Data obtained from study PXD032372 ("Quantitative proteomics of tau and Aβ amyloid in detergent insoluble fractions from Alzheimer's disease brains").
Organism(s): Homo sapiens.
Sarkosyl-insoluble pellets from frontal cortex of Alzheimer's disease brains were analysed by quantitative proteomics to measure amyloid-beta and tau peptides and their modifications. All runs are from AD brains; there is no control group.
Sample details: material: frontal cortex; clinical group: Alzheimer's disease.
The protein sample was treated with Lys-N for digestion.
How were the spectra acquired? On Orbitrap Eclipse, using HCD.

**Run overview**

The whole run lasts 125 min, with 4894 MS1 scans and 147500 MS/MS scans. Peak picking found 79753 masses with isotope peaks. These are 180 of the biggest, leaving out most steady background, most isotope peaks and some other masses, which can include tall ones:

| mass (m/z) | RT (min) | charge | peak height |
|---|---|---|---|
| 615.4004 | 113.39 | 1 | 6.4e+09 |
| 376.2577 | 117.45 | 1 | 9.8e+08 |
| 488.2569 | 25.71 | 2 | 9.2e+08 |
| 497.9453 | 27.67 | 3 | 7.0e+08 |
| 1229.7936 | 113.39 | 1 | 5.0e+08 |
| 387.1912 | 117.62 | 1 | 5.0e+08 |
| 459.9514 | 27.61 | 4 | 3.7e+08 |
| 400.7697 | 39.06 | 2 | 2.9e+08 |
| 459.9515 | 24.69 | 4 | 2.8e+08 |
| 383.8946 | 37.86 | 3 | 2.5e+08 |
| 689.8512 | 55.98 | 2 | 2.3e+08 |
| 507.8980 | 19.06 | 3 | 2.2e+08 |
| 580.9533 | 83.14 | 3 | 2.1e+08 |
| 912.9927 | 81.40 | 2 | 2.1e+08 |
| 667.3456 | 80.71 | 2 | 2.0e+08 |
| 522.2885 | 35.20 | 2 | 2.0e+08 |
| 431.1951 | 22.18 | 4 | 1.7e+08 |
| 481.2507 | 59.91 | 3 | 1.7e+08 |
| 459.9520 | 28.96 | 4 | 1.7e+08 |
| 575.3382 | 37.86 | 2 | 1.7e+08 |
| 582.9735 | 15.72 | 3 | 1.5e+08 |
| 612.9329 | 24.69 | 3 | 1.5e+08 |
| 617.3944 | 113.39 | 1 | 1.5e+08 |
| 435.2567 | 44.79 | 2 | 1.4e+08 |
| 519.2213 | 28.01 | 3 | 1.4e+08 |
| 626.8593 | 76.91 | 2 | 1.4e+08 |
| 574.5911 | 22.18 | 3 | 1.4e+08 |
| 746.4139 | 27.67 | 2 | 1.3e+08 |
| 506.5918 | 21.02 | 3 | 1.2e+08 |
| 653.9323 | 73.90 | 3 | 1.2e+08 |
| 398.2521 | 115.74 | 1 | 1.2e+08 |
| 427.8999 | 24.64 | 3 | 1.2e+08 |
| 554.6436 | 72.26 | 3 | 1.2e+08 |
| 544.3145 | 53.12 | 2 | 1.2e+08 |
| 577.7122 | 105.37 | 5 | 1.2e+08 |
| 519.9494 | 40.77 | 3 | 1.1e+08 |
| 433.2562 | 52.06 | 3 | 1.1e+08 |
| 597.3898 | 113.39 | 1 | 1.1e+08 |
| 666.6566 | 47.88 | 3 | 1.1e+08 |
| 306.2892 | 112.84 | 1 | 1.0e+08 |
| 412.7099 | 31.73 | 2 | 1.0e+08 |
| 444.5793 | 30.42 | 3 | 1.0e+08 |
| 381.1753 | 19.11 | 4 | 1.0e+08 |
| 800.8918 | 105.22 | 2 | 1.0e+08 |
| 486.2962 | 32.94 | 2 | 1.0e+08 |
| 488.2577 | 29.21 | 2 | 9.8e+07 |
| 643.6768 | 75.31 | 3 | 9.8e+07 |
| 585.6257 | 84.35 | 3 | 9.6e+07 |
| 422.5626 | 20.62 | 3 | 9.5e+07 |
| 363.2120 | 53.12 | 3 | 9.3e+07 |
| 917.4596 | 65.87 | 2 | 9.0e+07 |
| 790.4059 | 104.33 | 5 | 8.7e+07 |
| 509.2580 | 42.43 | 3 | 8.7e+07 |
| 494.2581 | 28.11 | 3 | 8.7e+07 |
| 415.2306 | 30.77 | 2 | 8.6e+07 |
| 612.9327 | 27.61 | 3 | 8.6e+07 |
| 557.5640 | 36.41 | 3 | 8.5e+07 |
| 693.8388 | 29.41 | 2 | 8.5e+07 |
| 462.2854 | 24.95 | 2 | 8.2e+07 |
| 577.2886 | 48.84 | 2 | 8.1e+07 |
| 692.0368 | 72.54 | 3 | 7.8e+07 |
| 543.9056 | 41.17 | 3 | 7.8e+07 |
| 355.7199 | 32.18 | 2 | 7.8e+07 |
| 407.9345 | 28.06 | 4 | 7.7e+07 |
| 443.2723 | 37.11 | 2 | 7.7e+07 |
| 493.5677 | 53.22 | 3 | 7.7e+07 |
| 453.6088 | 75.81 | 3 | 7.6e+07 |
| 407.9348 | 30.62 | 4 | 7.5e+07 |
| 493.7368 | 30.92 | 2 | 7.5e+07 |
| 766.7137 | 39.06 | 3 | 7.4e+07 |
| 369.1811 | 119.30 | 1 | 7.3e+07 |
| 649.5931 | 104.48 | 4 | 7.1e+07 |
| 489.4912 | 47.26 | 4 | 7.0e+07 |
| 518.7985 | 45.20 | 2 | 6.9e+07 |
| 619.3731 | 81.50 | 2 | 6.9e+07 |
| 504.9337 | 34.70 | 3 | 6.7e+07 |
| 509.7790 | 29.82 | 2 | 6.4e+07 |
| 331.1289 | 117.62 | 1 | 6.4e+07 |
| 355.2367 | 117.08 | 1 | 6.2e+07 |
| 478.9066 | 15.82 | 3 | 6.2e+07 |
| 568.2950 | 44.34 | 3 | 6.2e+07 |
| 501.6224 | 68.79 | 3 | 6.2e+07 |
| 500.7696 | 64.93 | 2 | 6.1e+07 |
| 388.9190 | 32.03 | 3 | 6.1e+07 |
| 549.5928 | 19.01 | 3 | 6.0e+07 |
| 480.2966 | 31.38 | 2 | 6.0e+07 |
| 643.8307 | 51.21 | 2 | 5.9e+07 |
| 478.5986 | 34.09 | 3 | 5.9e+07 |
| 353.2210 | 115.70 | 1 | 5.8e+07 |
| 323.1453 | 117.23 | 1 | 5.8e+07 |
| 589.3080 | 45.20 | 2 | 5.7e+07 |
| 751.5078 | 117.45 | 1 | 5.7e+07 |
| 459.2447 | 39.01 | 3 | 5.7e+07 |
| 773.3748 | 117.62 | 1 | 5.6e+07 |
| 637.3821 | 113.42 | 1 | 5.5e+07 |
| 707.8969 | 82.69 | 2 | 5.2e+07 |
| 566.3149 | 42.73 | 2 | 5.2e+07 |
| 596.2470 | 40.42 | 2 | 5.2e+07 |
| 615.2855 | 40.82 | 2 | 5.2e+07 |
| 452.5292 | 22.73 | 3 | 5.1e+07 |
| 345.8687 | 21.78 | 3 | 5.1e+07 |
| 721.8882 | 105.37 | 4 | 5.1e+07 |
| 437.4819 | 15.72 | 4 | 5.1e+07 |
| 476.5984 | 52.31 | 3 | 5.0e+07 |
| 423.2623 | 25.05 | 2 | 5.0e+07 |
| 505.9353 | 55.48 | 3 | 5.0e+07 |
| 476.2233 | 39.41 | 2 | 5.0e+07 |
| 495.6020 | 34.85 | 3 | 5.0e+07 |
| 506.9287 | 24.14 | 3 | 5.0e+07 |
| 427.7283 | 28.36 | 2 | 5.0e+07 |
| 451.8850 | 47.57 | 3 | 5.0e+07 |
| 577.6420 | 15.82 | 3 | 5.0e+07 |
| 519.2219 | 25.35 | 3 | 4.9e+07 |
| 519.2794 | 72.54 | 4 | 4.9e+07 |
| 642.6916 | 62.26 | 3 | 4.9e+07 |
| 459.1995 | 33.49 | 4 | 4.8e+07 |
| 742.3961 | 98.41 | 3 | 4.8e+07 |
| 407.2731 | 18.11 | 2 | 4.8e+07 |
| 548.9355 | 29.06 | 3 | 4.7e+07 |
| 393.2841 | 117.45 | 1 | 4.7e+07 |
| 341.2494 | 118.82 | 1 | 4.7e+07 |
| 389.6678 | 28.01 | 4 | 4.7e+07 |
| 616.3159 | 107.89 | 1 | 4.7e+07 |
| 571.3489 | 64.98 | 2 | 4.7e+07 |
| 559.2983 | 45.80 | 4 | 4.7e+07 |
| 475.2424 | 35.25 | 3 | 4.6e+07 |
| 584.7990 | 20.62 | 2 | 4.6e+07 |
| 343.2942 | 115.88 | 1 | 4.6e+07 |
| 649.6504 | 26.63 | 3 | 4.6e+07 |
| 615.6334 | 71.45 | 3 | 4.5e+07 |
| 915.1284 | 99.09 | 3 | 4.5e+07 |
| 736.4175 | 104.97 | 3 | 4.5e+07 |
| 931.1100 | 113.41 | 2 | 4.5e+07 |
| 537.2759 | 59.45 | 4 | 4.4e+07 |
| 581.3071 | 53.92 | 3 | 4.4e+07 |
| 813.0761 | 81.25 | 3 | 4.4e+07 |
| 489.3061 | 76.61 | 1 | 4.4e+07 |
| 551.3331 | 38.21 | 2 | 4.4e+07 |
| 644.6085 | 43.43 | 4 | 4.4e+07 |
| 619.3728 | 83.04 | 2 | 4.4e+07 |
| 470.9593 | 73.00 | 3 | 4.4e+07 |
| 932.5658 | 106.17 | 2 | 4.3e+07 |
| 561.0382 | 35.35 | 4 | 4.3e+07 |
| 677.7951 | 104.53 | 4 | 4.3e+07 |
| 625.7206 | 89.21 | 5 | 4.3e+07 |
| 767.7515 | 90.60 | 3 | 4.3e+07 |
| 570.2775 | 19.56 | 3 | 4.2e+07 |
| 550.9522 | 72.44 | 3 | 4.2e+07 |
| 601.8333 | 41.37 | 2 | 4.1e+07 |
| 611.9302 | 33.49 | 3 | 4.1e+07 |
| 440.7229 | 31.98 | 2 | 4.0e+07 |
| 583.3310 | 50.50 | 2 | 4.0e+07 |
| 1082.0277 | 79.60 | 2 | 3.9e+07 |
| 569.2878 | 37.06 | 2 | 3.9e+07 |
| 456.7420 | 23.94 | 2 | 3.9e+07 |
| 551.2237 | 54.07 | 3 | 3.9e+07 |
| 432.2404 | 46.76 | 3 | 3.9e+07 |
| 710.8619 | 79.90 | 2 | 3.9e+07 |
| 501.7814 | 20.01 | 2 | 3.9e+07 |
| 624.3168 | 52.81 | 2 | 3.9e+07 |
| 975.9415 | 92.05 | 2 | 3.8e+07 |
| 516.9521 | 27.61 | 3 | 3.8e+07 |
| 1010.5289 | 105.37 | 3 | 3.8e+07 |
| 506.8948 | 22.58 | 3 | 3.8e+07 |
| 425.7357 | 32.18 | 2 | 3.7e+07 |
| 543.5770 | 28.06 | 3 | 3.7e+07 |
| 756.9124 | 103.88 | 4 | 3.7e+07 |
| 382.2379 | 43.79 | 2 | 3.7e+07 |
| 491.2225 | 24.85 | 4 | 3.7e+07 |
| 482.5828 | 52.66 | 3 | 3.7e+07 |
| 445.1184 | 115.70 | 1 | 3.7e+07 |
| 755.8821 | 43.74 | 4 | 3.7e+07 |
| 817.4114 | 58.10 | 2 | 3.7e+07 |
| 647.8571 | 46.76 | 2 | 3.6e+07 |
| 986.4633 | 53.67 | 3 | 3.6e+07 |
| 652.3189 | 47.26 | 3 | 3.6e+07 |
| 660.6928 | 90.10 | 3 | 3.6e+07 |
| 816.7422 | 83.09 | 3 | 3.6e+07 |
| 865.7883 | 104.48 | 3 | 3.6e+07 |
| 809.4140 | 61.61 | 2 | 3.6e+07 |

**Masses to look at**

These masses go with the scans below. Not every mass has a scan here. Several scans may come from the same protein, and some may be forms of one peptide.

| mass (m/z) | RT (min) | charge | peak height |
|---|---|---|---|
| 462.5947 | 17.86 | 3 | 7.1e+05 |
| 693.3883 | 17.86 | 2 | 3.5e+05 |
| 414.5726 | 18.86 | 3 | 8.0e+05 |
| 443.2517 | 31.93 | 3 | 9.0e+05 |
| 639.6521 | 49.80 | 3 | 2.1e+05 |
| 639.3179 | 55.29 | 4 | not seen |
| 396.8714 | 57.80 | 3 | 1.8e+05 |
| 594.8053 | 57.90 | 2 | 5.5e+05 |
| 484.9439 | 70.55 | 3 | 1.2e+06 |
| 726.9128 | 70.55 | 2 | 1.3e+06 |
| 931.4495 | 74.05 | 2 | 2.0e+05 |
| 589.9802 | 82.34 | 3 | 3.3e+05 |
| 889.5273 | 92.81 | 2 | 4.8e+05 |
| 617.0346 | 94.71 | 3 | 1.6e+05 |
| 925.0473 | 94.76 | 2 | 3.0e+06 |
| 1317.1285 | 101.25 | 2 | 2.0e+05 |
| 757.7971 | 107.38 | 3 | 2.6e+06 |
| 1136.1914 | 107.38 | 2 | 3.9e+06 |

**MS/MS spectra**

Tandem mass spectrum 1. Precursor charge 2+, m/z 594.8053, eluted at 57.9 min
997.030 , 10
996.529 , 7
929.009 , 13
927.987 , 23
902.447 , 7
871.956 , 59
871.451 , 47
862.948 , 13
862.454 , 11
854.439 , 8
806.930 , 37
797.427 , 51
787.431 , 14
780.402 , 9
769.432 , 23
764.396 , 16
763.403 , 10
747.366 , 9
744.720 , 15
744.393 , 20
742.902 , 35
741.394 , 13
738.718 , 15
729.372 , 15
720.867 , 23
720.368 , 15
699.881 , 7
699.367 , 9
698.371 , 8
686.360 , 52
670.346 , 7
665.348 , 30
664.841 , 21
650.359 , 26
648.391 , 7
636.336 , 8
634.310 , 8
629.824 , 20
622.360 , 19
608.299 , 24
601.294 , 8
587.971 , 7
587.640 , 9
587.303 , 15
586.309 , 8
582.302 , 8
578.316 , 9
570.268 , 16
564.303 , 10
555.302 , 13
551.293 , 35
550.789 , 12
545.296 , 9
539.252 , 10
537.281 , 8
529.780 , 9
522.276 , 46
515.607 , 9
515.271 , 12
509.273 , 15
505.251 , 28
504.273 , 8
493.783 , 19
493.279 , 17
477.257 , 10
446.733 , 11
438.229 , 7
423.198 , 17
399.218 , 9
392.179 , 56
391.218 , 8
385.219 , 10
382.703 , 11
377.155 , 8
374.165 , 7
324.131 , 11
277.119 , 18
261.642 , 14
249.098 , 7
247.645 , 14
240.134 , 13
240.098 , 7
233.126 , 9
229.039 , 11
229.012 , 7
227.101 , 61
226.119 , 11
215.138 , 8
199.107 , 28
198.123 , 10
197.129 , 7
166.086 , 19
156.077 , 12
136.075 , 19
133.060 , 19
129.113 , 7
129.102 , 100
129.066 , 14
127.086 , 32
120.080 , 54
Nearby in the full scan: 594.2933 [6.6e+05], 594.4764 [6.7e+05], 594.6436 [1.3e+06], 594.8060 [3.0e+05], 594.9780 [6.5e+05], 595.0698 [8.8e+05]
Best match: KVEGHVFPEF (prob. 90%)
Fragment assignments: 120.08 immonium F; 166.09 y(1); 277.12 y(2)-18; 374.17 y(3)-18; 392.18 y(3); 399.22 b(7)^2; 539.25 y(4); 551.29 b(5); 650.36 b(6); 769.43 a(7); 780.40 b(7)-17; 797.43 b(7)

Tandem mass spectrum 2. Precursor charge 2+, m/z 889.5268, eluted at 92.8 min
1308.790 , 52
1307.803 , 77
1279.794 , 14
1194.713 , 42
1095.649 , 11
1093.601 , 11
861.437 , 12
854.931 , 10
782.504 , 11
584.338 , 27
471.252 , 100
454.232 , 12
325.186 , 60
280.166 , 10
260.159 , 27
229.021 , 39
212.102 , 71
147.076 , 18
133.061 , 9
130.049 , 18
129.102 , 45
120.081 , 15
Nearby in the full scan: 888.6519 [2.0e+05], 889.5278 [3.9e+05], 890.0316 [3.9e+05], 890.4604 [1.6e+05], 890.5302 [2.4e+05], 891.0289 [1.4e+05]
Best match: KLLGGVTIAQGGVLPNIQ (prob. 90%)
Fragment assignments: 130.05 y(1)-17; 147.08 y(1); 212.10 int PN; 260.16 y(2); 325.19 int LPN; 454.23 y(4)-17; 471.25 y(4); 584.34 y(5); 782.50 b(8); 1095.65 b(12); 1194.71 b(13); 1307.80 b(14)

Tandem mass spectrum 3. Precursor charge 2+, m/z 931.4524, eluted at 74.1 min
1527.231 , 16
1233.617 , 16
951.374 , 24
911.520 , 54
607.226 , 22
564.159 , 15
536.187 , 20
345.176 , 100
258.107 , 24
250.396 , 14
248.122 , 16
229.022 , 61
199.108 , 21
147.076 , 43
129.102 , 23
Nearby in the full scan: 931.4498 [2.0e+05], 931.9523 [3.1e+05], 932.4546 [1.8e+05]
Best match: KDLLVENVPYC[Carbamidomethyl]DAPTQ (prob. 90%)
Fragment assignments: 147.08 y(1); 199.11 int PT; 248.12 y(2); 345.18 y(3); 911.52 b(8); 951.37 y(8)

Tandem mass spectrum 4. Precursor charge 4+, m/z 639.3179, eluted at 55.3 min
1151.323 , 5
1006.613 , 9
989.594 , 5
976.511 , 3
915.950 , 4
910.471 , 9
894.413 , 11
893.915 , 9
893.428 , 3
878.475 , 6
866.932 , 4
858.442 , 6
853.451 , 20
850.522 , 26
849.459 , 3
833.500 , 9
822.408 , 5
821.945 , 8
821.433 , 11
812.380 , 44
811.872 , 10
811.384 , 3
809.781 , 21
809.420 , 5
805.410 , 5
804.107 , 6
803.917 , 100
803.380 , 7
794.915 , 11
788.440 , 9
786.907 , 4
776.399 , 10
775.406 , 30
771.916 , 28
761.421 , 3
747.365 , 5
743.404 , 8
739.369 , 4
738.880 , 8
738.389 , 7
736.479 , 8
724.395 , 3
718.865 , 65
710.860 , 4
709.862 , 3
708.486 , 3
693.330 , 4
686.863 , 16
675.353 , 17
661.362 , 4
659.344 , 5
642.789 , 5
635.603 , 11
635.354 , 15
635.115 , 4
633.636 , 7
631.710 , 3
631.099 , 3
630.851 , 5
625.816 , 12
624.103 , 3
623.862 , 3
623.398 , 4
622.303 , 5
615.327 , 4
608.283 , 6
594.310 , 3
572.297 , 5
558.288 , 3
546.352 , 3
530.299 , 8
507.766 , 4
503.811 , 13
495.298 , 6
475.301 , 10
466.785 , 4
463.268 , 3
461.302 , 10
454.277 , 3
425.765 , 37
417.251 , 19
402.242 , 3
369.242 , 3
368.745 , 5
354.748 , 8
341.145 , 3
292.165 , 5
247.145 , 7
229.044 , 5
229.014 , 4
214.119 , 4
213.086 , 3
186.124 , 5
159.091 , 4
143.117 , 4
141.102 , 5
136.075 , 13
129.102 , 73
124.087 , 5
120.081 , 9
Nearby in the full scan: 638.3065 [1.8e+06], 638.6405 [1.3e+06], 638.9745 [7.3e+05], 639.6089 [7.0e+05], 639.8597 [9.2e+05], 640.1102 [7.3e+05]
Best match: KFGIEKEVRVC[Carbamidomethyl]EPC[Carbamidomethyl]YEQLNR (prob. 90%)
Fragment assignments: 120.08 immonium F; 136.08 immonium Y; 402.24 y(3); 530.30 y(4); 558.29 b(5)-17; 659.34 y(5); 738.39 b(12)^2; 786.91 b(13)^2; 803.38 y(12)-18^2; 812.38 y(12)^2; 822.41 y(6); 866.93 b(14)^2
Another precursor seems to contribute: KGIRPAINVGLSVSRVGSAAQTRAM[Oxidation] (4+), giving 186.12 b(2); 623.40 b(6); 693.33 y(6); 736.48 b(7); 850.52 b(8); 1006.61 b(10)

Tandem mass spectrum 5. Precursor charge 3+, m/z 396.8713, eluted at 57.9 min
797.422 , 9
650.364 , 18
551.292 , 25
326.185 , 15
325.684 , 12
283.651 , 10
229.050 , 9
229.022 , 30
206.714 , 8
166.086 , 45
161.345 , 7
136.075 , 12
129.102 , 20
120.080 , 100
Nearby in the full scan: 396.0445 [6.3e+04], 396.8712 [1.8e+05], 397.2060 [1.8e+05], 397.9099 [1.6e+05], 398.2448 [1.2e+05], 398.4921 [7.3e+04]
The same neutral mass as scan 1, in a different charge state and at about the same time. The peaks in common include scan 1's b(5), b(6), b(7) and y(1).
Best match: KVEGHVFPEF (prob. 90%)
Fragment assignments: 120.08 immonium F; 166.09 y(1); 325.68 b(6)^2; 551.29 b(5); 650.36 b(6); 797.42 b(7)

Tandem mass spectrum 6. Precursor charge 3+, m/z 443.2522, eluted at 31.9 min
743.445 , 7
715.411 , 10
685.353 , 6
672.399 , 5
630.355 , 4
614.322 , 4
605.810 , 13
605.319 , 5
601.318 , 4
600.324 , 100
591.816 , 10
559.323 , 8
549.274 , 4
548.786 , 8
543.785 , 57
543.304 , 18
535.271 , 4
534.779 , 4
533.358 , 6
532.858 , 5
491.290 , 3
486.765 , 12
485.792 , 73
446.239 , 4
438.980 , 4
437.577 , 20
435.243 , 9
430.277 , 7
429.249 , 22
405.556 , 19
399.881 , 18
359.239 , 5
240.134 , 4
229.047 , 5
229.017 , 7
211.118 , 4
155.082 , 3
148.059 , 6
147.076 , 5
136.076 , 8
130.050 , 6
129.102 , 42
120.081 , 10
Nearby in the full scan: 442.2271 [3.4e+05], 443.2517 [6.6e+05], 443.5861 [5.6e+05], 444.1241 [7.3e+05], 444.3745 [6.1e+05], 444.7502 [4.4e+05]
Best match: KNDARALEAARI (prob. 99%)
Fragment assignments: 359.24 y(3); 430.28 y(4); 437.58 precursor-17^3; 485.79 y(9)^2; 543.30 y(10)^2; 559.32 y(5); 591.82 y(11)-17^2; 600.32 y(11)^2; 672.40 y(6); 743.45 y(7)

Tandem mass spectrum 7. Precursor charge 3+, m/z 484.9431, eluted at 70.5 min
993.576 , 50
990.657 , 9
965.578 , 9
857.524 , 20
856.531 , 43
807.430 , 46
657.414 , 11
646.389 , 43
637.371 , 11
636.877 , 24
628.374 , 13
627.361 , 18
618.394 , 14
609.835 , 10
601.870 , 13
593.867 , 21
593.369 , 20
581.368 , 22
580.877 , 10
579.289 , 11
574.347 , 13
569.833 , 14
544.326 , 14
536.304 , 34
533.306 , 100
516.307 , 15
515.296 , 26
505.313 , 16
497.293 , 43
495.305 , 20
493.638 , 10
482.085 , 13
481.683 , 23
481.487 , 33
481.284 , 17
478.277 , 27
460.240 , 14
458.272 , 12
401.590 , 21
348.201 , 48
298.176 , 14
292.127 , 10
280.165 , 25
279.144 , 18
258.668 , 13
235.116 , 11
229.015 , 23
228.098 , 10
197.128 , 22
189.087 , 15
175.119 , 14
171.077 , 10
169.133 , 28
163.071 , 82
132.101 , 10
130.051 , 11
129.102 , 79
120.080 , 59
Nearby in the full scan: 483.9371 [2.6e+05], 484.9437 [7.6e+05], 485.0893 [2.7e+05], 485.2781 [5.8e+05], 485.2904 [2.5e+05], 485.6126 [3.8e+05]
Best match: KFGSLLPIHPVTSG (prob. 90%)
Fragment assignments: 120.08 immonium F; 163.07 y(2); 169.13 int PV-28; 171.08 int TS-18; 189.09 int TS; 197.13 int PV; 235.12 int HP; 280.17 int PVT-18; 292.13 int FGS; 298.18 int PVT; 348.20 int PIH; 460.24 y(5); 497.29 b(9)^2; 505.31 a(5); 515.30 b(5)-18; 533.31 b(5); 544.33 int PIHPV; 579.29 y(6)-18; 618.39 a(6); 628.37 b(6)-18; 636.88 b(12)-18^2; 637.37 b(12)-17^2; 646.39 b(6); 807.43 y(8); 856.53 b(8); 993.58 b(9)

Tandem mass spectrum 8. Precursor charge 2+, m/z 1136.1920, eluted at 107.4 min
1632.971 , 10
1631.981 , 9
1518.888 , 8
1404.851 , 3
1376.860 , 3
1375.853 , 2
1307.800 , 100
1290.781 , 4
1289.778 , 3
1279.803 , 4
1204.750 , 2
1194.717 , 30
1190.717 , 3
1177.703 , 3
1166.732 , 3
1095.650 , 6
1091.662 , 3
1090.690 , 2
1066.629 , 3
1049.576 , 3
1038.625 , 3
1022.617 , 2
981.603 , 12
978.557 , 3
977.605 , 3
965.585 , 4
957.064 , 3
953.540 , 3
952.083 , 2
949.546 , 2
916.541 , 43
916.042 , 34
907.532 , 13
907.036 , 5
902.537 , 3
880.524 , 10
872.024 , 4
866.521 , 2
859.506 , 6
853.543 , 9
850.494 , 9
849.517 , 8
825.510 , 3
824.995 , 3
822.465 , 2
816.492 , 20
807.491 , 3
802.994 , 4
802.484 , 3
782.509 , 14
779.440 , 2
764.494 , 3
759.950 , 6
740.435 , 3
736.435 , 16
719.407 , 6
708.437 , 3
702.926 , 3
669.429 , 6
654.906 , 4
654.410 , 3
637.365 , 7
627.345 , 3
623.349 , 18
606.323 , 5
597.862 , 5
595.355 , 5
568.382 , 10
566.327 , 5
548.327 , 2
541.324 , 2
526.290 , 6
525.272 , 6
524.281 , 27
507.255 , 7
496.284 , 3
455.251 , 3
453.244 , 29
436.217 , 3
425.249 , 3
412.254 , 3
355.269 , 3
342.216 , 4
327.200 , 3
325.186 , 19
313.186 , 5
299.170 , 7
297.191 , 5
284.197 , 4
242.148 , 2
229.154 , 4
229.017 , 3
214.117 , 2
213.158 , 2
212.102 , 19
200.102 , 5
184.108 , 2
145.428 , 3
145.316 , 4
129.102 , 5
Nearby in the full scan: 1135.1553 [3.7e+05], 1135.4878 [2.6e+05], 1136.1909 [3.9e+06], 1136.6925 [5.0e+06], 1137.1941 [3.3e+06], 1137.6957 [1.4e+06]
Against scan 2, the neutral mass is about 493.33 Da heavier. The peaks in common include that scan's b(8), b(12), b(13) and b(14).
Best match: KLLGGVTIAQGGVLPNIQAVLLP (prob. 99%)
Fragment assignments: 184.11 int PN-28; 200.10 int AQ; 212.10 int PN; 213.16 int VL; 214.12 int GGV; 229.15 y(2); 242.15 int IQ; 284.20 int LLG; 299.17 int QAV; 313.19 int IAQ; 325.19 int LPN; 327.20 int LGGV; 355.27 b(3); 412.25 int IQAV; 453.24 int PNIQ; 524.28 int PNIQA; 548.33 b(12)^2; 568.38 b(6); 597.86 b(13)^2; 623.35 int PNIQAV; 654.41 b(14)^2; 654.91 b(14)^2 13C; 669.43 b(7); 702.93 b(15)^2; 759.95 b(16)^2; 764.49 b(8)-18; 782.51 b(8); 807.49 b(17)-18^2; 816.49 b(17)^2; 850.49 y(8)-17; 853.54 b(9); 880.52 b(18)^2; 907.04 b(19)-18^2; 907.53 b(19)-17^2; 916.04 b(19)^2; 916.54 b(19)^2 13C; 957.06 b(20)-17^2; 965.59 b(20)^2; 981.60 b(10); 1038.63 b(11); 1095.65 b(12); 1177.70 b(13)-17; 1194.72 b(13); 1279.80 a(14); 1289.78 b(14)-18; 1290.78 y(13); 1307.80 b(14); 1376.86 a(15); 1404.85 b(15); 1518.89 b(16); 1631.98 b(17); 1632.97 b(17) 13C

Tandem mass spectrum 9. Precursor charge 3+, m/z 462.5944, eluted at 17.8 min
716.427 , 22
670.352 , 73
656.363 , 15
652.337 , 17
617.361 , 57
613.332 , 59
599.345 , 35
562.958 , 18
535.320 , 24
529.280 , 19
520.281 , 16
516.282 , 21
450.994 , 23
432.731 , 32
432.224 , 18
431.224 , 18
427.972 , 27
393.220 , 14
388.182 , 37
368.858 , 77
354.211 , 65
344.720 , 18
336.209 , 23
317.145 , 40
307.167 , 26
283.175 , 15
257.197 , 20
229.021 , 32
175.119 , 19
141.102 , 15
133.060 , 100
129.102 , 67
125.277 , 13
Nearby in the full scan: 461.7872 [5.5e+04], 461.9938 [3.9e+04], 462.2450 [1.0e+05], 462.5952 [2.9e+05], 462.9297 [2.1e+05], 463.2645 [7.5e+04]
Best match: KKTSATVGPKAPSGG (prob. 99%)
Fragment assignments: 129.10 b(2)^2; 133.06 y(2); 257.20 b(2); 283.18 int GPK; 307.17 y(7)^2; 317.15 y(4); 354.21 int GPKA; 388.18 y(5); 516.28 y(6); 535.32 b(11)^2; 599.35 b(6)-18; 613.33 y(7); 617.36 b(6); 652.34 y(8)-18; 670.35 y(8); 716.43 b(7)

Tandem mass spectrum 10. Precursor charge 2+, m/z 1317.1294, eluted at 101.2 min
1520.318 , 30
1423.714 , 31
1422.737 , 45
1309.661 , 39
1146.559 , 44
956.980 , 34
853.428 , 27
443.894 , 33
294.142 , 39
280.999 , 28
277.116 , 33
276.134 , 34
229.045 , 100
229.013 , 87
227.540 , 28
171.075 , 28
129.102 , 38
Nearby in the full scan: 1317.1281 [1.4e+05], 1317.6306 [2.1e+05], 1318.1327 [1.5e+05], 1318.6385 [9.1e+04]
Best match: KLPSTGEGTQFYLFENVDNAQQF (prob. 60%)
Fragment assignments: 276.13 y(2)-18; 277.12 y(2)-17; 294.14 y(2); 853.43 b(9)-18; 1146.56 b(11); 1309.66 b(12); 1422.74 b(13)

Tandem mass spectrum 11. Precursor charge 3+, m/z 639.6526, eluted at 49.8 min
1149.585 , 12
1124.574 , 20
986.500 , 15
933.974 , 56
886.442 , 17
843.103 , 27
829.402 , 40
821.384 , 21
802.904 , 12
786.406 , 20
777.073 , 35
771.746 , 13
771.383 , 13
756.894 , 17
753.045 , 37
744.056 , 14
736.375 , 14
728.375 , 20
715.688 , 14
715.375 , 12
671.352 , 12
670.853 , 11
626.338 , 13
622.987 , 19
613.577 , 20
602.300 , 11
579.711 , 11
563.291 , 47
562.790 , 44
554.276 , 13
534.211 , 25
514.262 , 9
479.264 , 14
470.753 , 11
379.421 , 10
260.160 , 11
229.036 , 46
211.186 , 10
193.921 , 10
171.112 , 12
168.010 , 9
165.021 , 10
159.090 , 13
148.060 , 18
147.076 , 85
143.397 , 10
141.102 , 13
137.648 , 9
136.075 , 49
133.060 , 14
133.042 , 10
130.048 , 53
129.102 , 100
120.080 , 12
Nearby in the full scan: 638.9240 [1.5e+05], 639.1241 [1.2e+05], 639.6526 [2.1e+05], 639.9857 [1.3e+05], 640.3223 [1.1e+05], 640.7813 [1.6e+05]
Best match: KQRTNPSPTNPFSSDLQ (prob. 90%)
Fragment assignments: 120.08 b(2)-18^2; 130.05 y(1)-17; 147.08 y(1); 260.16 y(2); 554.28 b(10)-17^2; 562.79 b(10)^2; 563.29 b(10)^2 13C; 728.38 b(13)^2; 829.40 b(15)^2; 1124.57 b(10)

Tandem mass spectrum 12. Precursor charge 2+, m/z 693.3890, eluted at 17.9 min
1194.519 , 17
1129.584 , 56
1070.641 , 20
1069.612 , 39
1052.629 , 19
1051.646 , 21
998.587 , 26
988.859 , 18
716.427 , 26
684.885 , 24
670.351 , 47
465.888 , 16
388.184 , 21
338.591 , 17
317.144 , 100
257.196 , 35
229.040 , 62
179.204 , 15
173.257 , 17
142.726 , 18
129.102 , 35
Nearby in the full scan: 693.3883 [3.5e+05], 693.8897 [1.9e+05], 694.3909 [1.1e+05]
Same neutral mass as scan 9, in a different charge state and at about the same time. Recurring here: scan 9's b(2), b(7), y(4), y(5) and y(8).
Best match: KKTSATVGPKAPSGG (prob. 90%)
Fragment assignments: 257.20 b(2); 317.14 y(4); 388.18 y(5); 670.35 y(8); 684.89 precursor-17^2; 716.43 b(7); 998.59 b(10); 1129.58 y(13)

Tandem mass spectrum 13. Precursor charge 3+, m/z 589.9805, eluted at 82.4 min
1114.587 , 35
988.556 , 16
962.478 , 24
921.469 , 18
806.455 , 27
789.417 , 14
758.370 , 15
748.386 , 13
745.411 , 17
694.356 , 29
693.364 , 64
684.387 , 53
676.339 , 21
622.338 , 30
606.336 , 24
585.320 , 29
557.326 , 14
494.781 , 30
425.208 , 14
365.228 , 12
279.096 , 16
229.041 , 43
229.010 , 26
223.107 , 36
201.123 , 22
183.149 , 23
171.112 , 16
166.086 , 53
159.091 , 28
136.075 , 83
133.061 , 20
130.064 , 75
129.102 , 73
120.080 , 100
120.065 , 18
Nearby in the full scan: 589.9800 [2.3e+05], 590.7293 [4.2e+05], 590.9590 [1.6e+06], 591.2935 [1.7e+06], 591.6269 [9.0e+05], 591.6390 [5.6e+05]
Best match: KVEEVVYDLSIRGFN (prob. 99%)
Fragment assignments: 120.08 immonium F; 133.06 y(1); 136.08 immonium Y; 201.12 int LS; 279.10 int YD; 557.33 a(5); 585.32 b(5); 606.34 y(5); 676.34 y(6)-17; 684.39 b(6); 693.36 y(6); 789.42 y(7)-17; 806.46 y(7); 921.47 y(8); 962.48 b(8)

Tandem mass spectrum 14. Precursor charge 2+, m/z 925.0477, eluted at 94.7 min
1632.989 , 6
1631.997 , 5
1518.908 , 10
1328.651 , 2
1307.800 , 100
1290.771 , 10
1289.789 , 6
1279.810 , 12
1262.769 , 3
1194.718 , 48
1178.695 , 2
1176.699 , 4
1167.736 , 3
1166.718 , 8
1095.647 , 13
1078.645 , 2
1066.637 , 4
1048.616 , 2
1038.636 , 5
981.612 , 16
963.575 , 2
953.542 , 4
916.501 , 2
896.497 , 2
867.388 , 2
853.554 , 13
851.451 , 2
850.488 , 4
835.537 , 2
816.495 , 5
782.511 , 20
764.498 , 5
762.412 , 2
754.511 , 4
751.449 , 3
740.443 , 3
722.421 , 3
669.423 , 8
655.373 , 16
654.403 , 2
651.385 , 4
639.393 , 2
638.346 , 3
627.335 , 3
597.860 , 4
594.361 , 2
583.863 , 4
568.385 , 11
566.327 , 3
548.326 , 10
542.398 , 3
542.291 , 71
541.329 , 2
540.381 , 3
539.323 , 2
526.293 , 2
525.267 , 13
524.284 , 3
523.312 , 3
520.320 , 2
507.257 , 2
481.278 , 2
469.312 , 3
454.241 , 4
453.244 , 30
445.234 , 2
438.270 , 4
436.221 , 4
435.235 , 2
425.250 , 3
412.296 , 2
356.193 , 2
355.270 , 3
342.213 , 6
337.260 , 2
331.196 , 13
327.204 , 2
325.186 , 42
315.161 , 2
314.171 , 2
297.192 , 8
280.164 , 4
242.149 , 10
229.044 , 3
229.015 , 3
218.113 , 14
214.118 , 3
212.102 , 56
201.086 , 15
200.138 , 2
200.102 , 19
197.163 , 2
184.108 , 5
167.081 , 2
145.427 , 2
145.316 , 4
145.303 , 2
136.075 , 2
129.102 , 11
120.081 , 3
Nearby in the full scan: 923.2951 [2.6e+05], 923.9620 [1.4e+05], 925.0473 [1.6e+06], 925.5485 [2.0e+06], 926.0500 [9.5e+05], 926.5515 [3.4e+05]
Against scan 2, the neutral mass is about 71.04 Da heavier. Recurring here: that scan's b(8), b(12), b(13) and b(14). Moved by the same mass: that scan's y(1) to 218.11 (y(2) here), y(2) to 331.20 (y(3) here), y(4) to 542.29 (y(5) here), y(5) to 655.37 (y(6) here).
Best match: KLLGGVTIAQGGVLPNIQA (prob. 99%)
Fragment assignments: 184.11 int PN-28; 200.10 y(2)-18; 201.09 y(2)-17; 212.10 int PN; 214.12 int GGV; 218.11 y(2); 242.15 int IQ; 314.17 y(3)-17; 325.19 int LPN; 327.20 int LGGV; 331.20 y(3); 337.26 b(3)-18; 355.27 b(3); 356.19 int NIQ; 412.30 b(4); 438.27 int LPNI; 445.23 y(4); 453.24 int PNIQ; 469.31 b(5); 525.27 y(5)-17; 539.32 b(12)-18^2; 542.29 y(5); 548.33 b(12)^2; 568.39 b(6); 597.86 b(13)^2; 638.35 y(6)-17; 654.40 b(14)^2; 655.37 y(6); 669.42 b(7); 751.45 b(16)-17^2; 754.51 a(8); 764.50 b(8)-18; 782.51 b(8); 816.50 b(17)^2; 835.54 b(9)-18; 851.45 y(9)-17; 853.55 b(9); 981.61 b(10); 1038.64 b(11); 1095.65 b(12); 1166.72 a(13); 1176.70 b(13)-18; 1194.72 b(13); 1279.81 a(14); 1289.79 b(14)-18; 1290.77 b(14)-17; 1307.80 b(14); 1518.91 b(16); 1632.00 b(17); 1632.99 b(17) 13C

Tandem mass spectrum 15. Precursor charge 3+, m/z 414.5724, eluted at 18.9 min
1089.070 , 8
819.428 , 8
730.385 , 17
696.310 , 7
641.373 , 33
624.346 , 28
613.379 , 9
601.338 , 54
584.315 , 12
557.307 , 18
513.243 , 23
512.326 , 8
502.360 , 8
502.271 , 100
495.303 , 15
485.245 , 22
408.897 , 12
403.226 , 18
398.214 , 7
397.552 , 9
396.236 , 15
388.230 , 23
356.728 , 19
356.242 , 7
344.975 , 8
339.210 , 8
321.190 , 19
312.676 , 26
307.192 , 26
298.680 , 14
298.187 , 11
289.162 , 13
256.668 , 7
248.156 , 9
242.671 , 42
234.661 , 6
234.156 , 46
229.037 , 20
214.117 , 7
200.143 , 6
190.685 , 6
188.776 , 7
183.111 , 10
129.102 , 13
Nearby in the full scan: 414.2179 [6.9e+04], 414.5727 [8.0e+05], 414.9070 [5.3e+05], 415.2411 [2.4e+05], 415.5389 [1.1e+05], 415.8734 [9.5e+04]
Best match: KRQVEVNVRN (prob. 99%)
Fragment assignments: 214.12 int VN; 248.16 b(4)-17^2; 256.67 b(4)^2; 289.16 y(2); 312.68 b(5)-17^2; 321.19 b(5)^2; 388.23 y(3); 396.24 b(3)-17; 408.90 precursor-17^3; 485.25 y(4)-17; 495.30 b(4)-17; 502.27 y(4); 512.33 b(4); 557.31 y(9)^2; 584.32 y(5)-17; 601.34 y(5); 613.38 a(5); 624.35 b(5)-17; 641.37 b(5); 730.39 y(6)

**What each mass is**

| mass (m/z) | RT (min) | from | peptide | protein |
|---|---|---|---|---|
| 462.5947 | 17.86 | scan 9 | KKTSATVGPKAPSGG | H2AX |
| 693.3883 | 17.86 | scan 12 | KKTSATVGPKAPSGG | H2AX |
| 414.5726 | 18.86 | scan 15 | KRQVEVNVRN | HGS |
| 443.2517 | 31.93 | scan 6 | KNDARALEAARI | LYRM7 |
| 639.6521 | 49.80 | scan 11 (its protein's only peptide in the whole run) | KQRTNPSPTNPFSSDLQ | NUMB (rests on one peptide) |
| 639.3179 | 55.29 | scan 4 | KFGIEKEVRVC[Carbamidomethyl]EPC[Carbamidomethyl]YEQLNR | HGS |
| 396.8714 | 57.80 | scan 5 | KVEGHVFPEF | HGS |
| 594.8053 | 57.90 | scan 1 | KVEGHVFPEF | HGS |
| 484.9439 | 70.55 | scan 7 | KFGSLLPIHPVTSG | PTPA |
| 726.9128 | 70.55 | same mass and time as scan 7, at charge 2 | KFGSLLPIHPVTSG | PTPA |
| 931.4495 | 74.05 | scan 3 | KDLLVENVPYC[Carbamidomethyl]DAPTQ | LYRM7 |
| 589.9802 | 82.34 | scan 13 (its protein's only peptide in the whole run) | KVEEVVYDLSIRGFN | TSN (rests on one peptide) |
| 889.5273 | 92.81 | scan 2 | KLLGGVTIAQGGVLPNIQ | H2AX (or a close relative) |
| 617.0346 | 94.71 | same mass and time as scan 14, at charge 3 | KLLGGVTIAQGGVLPNIQA | H2AX (or a close relative) |
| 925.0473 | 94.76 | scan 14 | KLLGGVTIAQGGVLPNIQA | H2AX (or a close relative) |
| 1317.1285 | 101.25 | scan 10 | KLPSTGEGTQFYLFENVDNAQQF (uncertain) | HMOX2, if the peptide is right |
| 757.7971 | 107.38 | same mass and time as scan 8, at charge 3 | KLLGGVTIAQGGVLPNIQAVLLP | H2AX (or a close relative) |
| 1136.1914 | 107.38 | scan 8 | KLLGGVTIAQGGVLPNIQAVLLP | H2AX (or a close relative) |

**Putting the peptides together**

- Scans 1, 4, 5 and 15: 3 peptides of Hepatocyte growth factor-regulated tyrosine kinase substrate (HGS, O14964). These scans cover residues 97-106, 136-145 and 202-221 of its 777 residues.
- Scans 2, 8, 9, 12 and 14: 4 peptides of Histone H2AX (H2AX, P16104). These scans cover residues 96-133 of its 143 residues. 3 of the peptides could also come from a close relative.
- Scans 3 and 6: 2 peptides of Complex III assembly factor LYRM7 (LYRM7, Q5U5X0). These scans cover residues 23-34 and 87-102 of its 104 residues.